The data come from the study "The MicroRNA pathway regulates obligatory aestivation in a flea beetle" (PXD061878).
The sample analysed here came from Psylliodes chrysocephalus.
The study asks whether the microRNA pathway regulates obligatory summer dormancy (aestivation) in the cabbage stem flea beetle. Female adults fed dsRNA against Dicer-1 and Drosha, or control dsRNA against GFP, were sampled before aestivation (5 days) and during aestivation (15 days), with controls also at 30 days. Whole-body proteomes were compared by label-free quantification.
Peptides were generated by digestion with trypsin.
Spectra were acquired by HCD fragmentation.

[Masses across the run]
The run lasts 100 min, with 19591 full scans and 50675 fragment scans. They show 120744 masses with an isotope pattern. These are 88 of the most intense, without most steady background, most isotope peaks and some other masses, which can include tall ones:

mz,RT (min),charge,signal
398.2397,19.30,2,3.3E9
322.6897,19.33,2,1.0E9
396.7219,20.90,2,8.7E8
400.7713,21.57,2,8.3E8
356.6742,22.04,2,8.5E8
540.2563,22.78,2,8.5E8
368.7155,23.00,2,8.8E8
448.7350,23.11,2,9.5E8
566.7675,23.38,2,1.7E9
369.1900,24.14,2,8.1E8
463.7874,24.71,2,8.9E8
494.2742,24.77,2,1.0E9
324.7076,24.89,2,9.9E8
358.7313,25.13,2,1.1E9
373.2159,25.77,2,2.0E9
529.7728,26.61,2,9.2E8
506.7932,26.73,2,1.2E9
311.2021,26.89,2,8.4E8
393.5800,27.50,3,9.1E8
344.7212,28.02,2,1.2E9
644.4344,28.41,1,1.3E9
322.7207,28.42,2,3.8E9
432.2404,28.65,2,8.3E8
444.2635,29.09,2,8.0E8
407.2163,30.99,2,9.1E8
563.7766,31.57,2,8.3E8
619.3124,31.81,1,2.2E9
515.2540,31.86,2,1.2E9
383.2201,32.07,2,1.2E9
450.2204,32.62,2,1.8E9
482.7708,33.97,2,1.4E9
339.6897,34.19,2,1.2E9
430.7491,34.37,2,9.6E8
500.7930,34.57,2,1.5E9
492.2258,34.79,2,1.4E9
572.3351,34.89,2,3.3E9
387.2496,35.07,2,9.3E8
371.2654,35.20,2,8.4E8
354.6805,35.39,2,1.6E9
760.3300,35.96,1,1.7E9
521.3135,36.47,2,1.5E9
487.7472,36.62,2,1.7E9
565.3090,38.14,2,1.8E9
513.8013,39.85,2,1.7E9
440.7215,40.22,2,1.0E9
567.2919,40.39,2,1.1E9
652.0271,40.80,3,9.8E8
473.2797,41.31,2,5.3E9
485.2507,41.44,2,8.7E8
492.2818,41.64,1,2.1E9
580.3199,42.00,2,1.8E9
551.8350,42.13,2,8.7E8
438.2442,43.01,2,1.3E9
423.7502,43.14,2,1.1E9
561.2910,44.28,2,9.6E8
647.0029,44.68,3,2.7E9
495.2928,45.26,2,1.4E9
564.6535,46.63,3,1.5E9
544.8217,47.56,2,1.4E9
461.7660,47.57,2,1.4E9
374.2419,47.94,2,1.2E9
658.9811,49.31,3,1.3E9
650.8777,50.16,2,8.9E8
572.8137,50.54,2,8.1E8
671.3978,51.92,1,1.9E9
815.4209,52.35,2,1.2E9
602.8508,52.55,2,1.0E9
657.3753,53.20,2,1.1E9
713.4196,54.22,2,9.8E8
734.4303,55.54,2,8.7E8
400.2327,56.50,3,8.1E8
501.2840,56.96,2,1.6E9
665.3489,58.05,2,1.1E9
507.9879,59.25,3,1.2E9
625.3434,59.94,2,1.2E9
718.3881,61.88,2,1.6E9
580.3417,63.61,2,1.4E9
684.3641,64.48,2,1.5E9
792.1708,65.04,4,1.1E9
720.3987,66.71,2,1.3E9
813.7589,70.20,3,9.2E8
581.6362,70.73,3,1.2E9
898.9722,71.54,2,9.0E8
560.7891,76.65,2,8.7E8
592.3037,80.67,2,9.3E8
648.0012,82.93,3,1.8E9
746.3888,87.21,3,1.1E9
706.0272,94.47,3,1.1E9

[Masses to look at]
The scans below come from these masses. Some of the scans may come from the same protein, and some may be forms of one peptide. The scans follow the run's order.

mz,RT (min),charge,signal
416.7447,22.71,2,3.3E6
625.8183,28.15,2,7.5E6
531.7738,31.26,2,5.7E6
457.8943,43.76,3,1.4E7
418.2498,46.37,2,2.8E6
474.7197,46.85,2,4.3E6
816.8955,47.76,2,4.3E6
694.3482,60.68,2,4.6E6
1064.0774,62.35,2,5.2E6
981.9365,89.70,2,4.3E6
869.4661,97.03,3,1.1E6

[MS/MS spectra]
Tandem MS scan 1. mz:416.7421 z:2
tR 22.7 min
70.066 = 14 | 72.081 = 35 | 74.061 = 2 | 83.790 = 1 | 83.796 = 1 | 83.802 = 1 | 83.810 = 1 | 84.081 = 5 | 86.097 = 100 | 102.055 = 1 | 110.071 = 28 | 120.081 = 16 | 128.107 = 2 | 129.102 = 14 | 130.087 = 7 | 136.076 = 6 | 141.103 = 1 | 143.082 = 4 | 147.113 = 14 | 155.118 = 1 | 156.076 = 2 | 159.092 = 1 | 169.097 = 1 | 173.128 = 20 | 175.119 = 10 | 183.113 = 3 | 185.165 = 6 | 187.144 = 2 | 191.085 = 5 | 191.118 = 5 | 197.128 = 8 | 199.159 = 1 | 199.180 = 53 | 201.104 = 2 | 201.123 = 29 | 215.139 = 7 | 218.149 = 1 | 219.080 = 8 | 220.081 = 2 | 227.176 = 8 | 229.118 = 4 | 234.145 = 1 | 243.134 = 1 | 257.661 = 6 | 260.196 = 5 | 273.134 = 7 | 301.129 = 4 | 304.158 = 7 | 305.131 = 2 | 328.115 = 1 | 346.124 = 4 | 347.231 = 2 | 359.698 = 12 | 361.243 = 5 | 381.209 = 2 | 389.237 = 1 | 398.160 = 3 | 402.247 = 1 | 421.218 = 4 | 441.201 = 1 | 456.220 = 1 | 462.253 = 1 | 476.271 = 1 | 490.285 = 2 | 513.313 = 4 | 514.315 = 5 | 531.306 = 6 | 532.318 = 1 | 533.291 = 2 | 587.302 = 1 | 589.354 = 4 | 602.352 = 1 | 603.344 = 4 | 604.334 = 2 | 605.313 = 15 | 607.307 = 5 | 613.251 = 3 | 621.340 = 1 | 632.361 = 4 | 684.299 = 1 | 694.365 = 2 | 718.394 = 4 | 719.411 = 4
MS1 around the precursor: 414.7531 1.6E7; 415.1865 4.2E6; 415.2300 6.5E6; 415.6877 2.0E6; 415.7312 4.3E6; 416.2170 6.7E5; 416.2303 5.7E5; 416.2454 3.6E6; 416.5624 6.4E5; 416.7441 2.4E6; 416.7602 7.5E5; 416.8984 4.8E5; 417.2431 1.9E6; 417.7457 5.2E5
Best hit: VTVADLSK (0.90)
Source protein: UDP-glucose 6-dehydrogenase (PSYICH_LOCUS4209, A0A9P0CR88)
Annotated peaks: 147.113 (y1 +K), 234.145 (y2 +S), 347.231 (y3 +L), 462.253 (y4 +D), 533.291 (y5 +A), 632.361 (y6 +V), 201.123 (b2 +VT), 129.102 (y1-18), 130.087 (y1-17), 183.113 (b2-18), 173.128 (a2), 72.081 (imm. V), 74.061 (imm. T), 84.081 (imm. K-17), 86.097 (imm. L/I)

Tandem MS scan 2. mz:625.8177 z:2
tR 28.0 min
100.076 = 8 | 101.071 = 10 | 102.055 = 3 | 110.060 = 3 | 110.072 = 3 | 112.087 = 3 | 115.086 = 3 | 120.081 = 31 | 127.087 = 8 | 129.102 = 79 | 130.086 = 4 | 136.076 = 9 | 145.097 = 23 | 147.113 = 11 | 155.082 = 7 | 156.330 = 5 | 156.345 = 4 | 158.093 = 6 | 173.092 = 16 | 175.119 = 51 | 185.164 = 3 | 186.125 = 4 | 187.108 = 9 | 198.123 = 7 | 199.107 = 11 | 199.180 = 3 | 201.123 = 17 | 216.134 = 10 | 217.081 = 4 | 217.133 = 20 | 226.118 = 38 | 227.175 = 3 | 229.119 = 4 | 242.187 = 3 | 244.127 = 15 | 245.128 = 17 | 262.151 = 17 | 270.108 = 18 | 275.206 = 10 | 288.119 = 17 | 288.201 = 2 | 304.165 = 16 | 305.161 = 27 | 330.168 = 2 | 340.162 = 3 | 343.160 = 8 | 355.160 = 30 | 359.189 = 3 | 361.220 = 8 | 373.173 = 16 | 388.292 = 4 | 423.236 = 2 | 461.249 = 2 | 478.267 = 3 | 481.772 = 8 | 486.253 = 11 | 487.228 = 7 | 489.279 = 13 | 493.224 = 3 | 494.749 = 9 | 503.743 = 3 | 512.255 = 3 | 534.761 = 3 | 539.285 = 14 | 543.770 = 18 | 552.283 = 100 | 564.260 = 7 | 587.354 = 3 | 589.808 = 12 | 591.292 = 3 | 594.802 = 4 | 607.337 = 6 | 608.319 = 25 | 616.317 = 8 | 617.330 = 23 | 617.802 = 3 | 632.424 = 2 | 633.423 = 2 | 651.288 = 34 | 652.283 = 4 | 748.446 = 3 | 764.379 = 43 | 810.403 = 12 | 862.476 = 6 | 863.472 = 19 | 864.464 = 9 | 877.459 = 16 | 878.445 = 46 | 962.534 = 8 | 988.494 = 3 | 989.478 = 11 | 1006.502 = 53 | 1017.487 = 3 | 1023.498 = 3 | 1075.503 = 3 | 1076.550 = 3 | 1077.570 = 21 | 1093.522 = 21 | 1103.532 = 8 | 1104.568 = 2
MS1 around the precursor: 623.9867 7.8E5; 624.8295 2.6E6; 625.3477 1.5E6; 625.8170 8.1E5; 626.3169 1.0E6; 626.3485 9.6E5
Best hit: FPQNFQQVSR (0.99)
Source protein: Uncharacterized protein (PSYICH_LOCUS10658, A0A9P0GFW2)
Annotated peaks: 175.119 (y1 +R), 262.151 (y2 +S), 361.220 (y3 +V), 489.279 (y4 +Q), 617.330 (y5 +Q), 878.445 (y7 +NF), 1006.502 (y8 +Q), 552.283 (y9^2 +P), 245.128 (b2 +FP), 487.228 (b4 +QN), 989.478 (b8), 158.093 (y1-17), 988.494 (y8-18), 494.749 (y8-18^2), 543.770 (y9-17^2), 217.133 (a2), 340.162 (int. PQN), 101.071 (imm. Q), 112.087 (imm. R-17), 120.081 (imm. F)

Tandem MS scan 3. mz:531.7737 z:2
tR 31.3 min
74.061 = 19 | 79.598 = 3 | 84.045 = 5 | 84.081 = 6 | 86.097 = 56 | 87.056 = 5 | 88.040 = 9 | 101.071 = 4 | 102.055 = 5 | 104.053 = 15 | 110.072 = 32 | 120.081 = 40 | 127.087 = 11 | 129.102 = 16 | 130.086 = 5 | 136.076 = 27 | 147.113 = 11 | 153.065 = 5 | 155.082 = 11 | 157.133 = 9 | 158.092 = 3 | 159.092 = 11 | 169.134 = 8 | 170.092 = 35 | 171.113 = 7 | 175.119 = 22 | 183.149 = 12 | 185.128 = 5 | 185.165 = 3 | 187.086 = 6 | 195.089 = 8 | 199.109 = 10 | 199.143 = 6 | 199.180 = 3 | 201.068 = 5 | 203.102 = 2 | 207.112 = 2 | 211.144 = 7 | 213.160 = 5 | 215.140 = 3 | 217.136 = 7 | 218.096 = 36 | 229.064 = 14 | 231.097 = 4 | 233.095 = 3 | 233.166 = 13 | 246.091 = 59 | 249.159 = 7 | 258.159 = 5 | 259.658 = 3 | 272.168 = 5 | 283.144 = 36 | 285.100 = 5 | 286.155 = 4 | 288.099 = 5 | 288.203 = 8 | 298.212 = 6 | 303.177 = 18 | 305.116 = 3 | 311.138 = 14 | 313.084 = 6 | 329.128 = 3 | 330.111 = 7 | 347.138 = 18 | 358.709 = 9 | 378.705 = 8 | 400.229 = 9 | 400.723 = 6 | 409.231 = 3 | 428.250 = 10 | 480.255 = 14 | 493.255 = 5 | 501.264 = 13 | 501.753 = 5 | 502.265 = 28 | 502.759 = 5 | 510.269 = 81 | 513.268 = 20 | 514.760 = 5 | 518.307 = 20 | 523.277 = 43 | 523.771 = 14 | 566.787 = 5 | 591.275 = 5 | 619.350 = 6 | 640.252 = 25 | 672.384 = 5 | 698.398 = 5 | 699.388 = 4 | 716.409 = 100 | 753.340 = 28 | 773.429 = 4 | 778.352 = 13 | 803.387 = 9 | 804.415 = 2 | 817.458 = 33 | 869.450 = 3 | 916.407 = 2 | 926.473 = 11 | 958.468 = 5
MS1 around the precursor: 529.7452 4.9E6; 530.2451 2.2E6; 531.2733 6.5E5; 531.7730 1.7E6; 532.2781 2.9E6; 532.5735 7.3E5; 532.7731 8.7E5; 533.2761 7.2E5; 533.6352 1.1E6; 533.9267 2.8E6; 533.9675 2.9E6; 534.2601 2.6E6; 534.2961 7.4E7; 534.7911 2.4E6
Best hit: NMTPTPFVR (0.99)
Source protein: Small ribosomal subunit protein mS25 (PSYICH_LOCUS6594, A0A9P0CPB8)
Annotated peaks: 175.119 (y1 +R), 518.307 (y4 +PFV), 259.658 (y4^2), 619.350 (y5 +T), 716.409 (y6 +P), 358.709 (y6^2), 817.458 (y7 +T), 409.231 (y7^2), 246.091 (b2 +NM), 347.138 (b3 +T), 158.092 (y1-17), 698.398 (y6-18), 699.388 (y6-17), 400.229 (y7-18^2), 400.723 (y7-17^2), 229.064 (b2-17), 329.128 (b3-18), 330.111 (b3-17), 87.056 (a1), 218.096 (a2), 74.061 (imm. T), 104.053 (imm. M), 120.081 (imm. F)

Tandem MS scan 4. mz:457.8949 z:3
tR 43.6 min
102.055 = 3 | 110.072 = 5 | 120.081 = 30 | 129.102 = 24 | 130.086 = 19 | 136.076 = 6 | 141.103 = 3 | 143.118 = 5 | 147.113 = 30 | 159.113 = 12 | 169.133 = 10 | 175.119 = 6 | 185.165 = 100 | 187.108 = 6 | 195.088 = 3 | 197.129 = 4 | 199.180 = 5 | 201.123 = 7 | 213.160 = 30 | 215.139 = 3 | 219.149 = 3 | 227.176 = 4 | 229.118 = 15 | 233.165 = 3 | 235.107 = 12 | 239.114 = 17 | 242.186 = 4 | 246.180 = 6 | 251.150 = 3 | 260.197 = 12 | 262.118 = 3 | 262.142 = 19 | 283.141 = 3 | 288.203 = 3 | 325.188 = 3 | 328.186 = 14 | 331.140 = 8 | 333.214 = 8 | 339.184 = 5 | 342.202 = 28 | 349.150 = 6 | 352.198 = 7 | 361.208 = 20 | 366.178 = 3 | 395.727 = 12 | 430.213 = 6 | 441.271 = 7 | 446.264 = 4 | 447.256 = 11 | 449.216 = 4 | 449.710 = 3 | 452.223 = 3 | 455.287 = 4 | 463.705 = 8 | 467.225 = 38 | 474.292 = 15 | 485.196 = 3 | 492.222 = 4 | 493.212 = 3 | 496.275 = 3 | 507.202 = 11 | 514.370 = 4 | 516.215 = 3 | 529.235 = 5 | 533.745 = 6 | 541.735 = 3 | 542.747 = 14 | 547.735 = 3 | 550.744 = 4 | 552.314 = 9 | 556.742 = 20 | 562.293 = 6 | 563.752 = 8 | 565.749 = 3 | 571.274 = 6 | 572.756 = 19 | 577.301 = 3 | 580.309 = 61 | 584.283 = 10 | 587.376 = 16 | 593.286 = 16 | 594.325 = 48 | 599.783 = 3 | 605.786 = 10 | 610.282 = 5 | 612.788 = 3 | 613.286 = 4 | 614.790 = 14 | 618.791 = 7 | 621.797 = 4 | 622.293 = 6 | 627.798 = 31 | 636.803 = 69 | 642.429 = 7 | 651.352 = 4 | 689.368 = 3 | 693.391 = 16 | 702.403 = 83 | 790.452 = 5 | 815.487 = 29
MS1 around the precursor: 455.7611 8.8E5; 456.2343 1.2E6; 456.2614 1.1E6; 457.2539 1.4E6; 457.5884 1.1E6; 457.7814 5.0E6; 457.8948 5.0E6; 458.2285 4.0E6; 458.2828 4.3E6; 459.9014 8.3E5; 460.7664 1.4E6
Best hit: unassigned
Seems to contain ions of: THLDLPVFNSVK (3+, m/z 457.25): 147.113 (y1), 239.114 (b2), 246.180 (y2), 333.214 (y3), 352.198 (b3), 447.256 (y4), 467.225 (b4), 580.309 (b5), 594.325 (y5), 693.391 (y6)

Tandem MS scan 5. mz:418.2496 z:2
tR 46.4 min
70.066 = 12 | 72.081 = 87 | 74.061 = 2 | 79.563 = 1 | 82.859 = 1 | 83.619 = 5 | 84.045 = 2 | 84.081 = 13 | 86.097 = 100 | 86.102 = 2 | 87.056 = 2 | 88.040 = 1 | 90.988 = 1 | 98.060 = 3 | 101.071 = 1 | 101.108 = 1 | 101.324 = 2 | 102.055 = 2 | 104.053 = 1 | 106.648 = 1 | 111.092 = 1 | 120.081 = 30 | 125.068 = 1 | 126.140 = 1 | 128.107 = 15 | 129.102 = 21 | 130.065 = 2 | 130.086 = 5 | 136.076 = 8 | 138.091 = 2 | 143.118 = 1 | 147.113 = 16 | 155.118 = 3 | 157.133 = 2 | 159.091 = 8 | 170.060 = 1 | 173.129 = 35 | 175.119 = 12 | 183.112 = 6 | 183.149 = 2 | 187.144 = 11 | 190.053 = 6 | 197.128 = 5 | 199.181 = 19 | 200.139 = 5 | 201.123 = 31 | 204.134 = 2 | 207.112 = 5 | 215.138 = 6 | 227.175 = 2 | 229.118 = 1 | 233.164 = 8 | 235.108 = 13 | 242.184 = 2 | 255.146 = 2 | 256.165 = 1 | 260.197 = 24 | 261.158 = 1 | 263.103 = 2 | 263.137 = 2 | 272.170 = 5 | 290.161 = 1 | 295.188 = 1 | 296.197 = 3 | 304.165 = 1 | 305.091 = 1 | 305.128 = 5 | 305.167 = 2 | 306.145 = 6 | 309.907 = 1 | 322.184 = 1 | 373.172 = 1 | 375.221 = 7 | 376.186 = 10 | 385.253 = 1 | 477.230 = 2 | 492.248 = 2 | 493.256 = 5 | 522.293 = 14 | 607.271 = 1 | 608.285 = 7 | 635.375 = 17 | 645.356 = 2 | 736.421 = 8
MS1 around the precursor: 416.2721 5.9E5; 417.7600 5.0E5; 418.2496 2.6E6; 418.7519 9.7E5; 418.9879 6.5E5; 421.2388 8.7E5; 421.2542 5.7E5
Best hit: VTIFDLK (0.99)
Source protein: Small-subunit processome Utp12 domain-containing protein (PSYICH_LOCUS9016, A0A9P0CYP3)
Annotated peaks: 147.113 (y1 +K), 260.197 (y2 +L), 375.221 (y3 +D), 522.293 (y4 +F), 635.375 (y5 +I), 736.421 (y6 +T), 201.123 (b2 +VT), 129.102 (y1-18), 130.086 (y1-17), 242.184 (y2-18), 183.112 (b2-18), 296.197 (b3-18), 173.129 (a2), 187.144 (int. TI-28), 197.128 (int. TI-18), 215.138 (int. TI), 229.118 (int. DL), 233.164 (int. IF-28), 235.108 (int. FD-28), 261.158 (int. IF), 263.103 (int. FD), 376.186 (int. IFD), 477.230 (int. TIFD), 72.081 (imm. V), 74.061 (imm. T), 84.081 (imm. K-17), 86.097 (imm. L/I), 88.040 (imm. D), 101.108 (imm. K), 120.081 (imm. F)

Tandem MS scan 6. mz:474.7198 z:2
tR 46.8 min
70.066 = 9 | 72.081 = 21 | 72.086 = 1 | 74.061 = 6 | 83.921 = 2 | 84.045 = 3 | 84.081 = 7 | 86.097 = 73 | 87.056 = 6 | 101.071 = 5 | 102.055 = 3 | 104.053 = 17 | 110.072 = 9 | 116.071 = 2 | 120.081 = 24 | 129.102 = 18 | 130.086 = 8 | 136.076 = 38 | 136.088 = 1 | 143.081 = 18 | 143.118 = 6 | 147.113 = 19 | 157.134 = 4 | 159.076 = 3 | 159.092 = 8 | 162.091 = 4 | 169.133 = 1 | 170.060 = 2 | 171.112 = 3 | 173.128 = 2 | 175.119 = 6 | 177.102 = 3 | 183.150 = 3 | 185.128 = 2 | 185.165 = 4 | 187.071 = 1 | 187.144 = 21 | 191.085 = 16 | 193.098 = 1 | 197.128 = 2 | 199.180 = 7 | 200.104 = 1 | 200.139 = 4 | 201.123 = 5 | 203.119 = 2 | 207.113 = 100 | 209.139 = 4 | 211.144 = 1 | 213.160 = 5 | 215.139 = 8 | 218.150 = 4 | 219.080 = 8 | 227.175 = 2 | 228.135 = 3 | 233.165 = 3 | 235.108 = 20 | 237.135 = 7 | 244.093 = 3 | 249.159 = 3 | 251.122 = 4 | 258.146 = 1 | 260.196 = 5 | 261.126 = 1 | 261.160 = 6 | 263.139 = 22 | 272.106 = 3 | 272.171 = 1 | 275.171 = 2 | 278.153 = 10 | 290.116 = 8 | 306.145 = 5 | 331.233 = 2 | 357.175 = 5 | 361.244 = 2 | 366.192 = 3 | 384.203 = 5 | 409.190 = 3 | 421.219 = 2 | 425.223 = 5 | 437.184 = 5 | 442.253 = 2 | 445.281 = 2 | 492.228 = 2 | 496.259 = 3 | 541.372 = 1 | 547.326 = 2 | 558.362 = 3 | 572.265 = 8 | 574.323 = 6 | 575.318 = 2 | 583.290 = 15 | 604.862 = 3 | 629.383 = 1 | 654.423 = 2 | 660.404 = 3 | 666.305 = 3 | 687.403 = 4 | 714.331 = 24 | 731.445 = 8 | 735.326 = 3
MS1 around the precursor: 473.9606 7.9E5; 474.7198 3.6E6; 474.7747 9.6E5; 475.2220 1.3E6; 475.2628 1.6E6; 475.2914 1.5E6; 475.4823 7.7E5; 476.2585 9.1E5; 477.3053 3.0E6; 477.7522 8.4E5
Best hit: unidentified
Seems to contain ions of: HVFMGYLNELAK (3+, m/z 474.58): 147.113 (y1), 218.150 (y2), 237.135 (b2), 331.233 (y3), 384.203 (b3), 572.265 (b5), 574.323 (y5), 687.403 (y6), 735.326 (b6)

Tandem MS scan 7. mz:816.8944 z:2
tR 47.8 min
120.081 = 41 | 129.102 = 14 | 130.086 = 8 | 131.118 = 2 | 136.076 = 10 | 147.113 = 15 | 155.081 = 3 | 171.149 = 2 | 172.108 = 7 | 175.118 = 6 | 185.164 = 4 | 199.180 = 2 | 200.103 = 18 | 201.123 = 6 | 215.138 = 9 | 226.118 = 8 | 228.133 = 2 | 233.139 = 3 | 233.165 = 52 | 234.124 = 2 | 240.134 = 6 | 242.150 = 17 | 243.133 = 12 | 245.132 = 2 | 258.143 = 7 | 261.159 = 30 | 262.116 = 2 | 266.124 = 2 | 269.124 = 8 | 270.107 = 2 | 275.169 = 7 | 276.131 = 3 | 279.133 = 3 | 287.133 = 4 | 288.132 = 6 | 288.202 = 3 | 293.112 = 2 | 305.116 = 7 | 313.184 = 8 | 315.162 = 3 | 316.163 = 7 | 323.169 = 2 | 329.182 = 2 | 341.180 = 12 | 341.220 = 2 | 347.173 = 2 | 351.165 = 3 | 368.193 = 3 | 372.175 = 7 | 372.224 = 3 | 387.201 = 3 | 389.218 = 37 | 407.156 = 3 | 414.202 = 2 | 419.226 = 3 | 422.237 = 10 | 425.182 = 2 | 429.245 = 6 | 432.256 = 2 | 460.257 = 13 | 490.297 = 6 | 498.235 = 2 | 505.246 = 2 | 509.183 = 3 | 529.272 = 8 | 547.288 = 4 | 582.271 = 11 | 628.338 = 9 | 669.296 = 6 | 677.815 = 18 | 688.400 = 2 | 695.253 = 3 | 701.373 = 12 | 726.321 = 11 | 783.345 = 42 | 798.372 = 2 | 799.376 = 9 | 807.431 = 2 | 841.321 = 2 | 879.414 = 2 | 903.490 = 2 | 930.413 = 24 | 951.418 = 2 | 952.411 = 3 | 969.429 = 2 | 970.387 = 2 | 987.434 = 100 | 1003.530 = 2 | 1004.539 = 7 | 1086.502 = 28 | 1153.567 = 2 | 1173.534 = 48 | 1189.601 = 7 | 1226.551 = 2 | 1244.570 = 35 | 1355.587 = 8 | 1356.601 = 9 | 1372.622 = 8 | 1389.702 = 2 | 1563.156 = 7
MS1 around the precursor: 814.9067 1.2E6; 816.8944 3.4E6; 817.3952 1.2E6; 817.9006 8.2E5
Best hit: FLQASVGFGGSC[+57.0215]FQK (0.99)
Source protein: UDP-glucose 6-dehydrogenase (PSYICH_LOCUS4209, A0A9P0CR88)
Annotated peaks: 147.113 (y1 +K), 275.169 (y2 +Q), 422.237 (y3 +F), 582.271 (y4 +C[+57.0215]), 669.296 (y5 +S), 726.321 (y6 +G), 783.345 (y7 +G), 930.413 (y8 +F), 987.434 (y9 +G), 1086.502 (y10 +V), 1173.534 (y11 +S), 1244.570 (y12 +A), 1372.622 (y13 +Q), 261.159 (b2 +FL), 389.218 (b3 +Q), 460.257 (b4 +A), 547.288 (b5 +S), 129.102 (y1-18), 130.086 (y1-17), 258.143 (y2-17), 969.429 (y9-18), 1226.551 (y12-18), 1355.587 (y13-17), 677.815 (y13-18^2), 529.272 (b5-18), 628.338 (b6-18), 233.165 (a2), 172.108 (int. QA-28), 200.103 (int. QA), 242.150 (int. LQ), 262.116 (int. GFG), 269.124 (int. QAS-18), 287.133 (int. QAS), 313.184 (int. LQA), 120.081 (imm. F), 1356.601 (y13-17 isotope)

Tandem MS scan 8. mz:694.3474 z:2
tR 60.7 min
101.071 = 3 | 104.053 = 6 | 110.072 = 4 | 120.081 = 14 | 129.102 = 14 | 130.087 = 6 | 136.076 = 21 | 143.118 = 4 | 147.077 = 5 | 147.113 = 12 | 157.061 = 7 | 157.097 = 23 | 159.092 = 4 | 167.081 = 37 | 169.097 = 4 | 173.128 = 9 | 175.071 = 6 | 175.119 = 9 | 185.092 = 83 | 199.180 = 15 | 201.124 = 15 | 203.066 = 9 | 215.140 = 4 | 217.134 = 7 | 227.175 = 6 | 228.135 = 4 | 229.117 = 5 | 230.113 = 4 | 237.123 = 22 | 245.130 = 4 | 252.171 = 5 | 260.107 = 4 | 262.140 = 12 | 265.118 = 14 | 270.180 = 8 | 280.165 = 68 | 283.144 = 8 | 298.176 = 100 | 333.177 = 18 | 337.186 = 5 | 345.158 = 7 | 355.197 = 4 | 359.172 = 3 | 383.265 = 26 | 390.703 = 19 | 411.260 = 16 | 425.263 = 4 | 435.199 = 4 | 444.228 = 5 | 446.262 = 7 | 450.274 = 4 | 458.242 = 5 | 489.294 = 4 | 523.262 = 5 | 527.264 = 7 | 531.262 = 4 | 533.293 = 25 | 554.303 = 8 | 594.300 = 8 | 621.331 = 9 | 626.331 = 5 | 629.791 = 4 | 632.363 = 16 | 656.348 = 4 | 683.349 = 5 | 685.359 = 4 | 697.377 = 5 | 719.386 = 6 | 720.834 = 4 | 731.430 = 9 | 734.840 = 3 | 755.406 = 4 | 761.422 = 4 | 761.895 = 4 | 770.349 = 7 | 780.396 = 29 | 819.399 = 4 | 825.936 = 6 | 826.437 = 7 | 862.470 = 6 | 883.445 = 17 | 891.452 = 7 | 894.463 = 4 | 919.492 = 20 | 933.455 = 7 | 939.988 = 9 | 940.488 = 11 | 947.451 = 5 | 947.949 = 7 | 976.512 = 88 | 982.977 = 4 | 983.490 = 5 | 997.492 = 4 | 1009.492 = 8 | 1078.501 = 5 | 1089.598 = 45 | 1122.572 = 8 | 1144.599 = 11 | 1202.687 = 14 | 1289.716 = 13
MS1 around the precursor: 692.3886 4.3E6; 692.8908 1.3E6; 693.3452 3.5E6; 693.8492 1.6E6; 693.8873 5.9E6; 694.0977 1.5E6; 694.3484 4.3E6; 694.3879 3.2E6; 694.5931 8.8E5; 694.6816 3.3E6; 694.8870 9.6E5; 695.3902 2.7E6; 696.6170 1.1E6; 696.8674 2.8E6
Best hit: TYLDLWAGYQR via the M+2 peak (0.25)
Source protein: Beta-hexosaminidase (PSYICH_LOCUS6176, A0A9P0CNC5), if the peptide is right
Annotated peaks: 175.119 (y1 +R), 523.262 (y4 +GYQ), 594.300 (y5 +A), 265.118 (b2 +TY), 237.123 (a2), 101.071 (imm. Q), 136.076 (imm. Y), 159.092 (imm. W)

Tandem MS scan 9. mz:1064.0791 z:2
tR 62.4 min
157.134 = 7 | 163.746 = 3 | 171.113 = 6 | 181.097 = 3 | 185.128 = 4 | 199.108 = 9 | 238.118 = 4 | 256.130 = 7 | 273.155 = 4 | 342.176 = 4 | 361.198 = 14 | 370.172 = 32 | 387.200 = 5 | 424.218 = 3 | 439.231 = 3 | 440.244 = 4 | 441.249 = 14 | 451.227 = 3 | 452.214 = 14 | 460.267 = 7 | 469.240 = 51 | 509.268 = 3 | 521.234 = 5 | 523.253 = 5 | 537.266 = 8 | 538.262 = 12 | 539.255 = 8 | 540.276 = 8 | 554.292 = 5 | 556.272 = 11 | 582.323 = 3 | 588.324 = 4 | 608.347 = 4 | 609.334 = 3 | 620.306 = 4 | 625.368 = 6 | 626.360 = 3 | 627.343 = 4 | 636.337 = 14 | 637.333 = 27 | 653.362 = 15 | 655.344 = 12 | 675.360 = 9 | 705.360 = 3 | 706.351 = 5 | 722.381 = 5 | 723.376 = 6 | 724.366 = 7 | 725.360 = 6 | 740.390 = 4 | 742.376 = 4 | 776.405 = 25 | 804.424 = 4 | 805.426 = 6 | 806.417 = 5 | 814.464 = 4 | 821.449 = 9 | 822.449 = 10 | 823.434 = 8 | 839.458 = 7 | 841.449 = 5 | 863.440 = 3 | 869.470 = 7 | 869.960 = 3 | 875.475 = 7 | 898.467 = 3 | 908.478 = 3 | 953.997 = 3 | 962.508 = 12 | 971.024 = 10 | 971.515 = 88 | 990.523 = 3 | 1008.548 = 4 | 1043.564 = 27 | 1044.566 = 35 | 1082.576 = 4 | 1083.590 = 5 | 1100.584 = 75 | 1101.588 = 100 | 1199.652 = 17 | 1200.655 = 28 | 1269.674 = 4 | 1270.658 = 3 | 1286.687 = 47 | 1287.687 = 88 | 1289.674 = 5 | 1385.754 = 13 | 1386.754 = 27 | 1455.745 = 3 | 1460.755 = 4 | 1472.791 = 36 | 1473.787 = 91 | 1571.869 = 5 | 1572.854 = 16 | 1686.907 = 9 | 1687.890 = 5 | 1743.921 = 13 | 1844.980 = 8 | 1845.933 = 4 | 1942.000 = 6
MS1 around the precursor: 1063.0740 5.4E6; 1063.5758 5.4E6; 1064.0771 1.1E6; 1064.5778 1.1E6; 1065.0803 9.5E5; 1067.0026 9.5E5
Best hit: no confident match

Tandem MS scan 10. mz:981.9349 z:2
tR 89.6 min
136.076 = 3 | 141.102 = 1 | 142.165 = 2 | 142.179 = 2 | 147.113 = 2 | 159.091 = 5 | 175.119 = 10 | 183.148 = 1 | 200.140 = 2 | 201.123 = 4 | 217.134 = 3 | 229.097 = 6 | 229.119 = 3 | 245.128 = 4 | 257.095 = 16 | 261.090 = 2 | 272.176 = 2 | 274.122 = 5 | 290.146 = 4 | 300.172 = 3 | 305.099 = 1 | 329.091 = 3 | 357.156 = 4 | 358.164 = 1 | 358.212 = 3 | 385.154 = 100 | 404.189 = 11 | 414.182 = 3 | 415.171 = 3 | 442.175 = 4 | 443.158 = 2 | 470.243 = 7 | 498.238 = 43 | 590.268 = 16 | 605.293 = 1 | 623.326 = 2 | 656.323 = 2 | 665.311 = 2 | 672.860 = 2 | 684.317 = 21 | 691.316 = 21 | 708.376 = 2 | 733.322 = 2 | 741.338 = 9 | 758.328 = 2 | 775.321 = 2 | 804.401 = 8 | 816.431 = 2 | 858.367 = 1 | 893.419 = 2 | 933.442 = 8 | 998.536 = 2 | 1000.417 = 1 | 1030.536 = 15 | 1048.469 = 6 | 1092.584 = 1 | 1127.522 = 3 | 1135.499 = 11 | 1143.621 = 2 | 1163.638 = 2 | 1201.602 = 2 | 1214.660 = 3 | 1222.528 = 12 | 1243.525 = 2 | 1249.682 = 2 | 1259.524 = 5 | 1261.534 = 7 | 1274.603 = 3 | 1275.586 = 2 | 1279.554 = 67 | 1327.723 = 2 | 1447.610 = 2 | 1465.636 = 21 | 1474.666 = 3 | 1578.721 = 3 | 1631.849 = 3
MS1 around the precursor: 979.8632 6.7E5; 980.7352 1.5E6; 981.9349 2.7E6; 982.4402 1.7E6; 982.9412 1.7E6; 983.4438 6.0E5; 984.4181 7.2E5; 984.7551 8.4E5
Best hit: not identified

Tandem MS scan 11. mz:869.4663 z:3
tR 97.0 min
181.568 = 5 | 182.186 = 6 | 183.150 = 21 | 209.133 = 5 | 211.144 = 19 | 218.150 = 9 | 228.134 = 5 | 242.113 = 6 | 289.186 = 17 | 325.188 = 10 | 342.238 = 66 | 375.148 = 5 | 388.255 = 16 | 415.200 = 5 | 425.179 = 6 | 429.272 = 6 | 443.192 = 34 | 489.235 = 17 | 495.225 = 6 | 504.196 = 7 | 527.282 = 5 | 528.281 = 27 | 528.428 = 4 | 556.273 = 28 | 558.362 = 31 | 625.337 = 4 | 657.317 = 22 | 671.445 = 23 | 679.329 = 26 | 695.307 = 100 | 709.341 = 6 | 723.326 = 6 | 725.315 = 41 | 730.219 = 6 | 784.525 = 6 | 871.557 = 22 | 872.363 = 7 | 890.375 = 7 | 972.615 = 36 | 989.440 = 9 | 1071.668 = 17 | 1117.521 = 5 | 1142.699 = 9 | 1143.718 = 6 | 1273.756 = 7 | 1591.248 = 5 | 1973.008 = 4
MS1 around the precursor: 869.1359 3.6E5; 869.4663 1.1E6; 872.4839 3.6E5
Best hit: STADEADSLVQLTMAVTSLIGLVAAK via the M+2 peak (0.98)
Source protein: Protein FAM114A2 (PSYICH_LOCUS5663, A0A9P0CNG2)
Annotated peaks: 218.150 (y2 +AK), 289.186 (y3 +A), 388.255 (y4 +V), 558.362 (y6 +GL), 671.445 (y7 +I), 784.525 (y8 +L), 871.557 (y9 +S), 972.615 (y10 +T), 1071.668 (y11 +V), 1142.699 (y12 +A), 1273.756 (y13 +M), 375.148 (b4), 504.196 (b5 +E), 890.375 (b9), 989.440 (b10 +V), 1117.521 (b11 +Q), 242.113 (b3-18), 872.363 (b9-18)

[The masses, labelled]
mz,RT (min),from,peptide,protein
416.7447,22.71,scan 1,VTVADLSK,UDP-glucose 6-dehydrogenase (A0A9P0CR88)
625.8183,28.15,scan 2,FPQNFQQVSR,Uncharacterized protein (A0A9P0GFW2)
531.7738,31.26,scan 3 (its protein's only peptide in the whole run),NMTPTPFVR,Small ribosomal subunit protein mS25 (A0A9P0CPB8) (rests on one peptide)
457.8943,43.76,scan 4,unassigned,-
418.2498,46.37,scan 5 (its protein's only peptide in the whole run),VTIFDLK,Small-subunit processome Utp12 domain-containing protein (A0A9P0CYP3) (rests on one peptide)
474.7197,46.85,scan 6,unassigned,-
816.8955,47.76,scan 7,FLQASVGFGGSC[+57.0215]FQK,UDP-glucose 6-dehydrogenase (A0A9P0CR88)
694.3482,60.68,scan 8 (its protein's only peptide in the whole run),TYLDLWAGYQR via the M+2 peak (only a guess),"Beta-hexosaminidase (A0A9P0CNC5), if the peptide is right (rests on one peptide)"
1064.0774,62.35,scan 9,unassigned,-
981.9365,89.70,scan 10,unassigned,-
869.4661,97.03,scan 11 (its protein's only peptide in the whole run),STADEADSLVQLTMAVTSLIGLVAAK via the M+2 peak,Protein FAM114A2 (A0A9P0CNG2) (rests on one peptide)

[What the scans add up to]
- Scans 1 and 7: 2 peptides of UDP-glucose 6-dehydrogenase (PSYICH_LOCUS4209, A0A9P0CR88). These scans cover residues 31-38 and 264-278 of its 464 residues.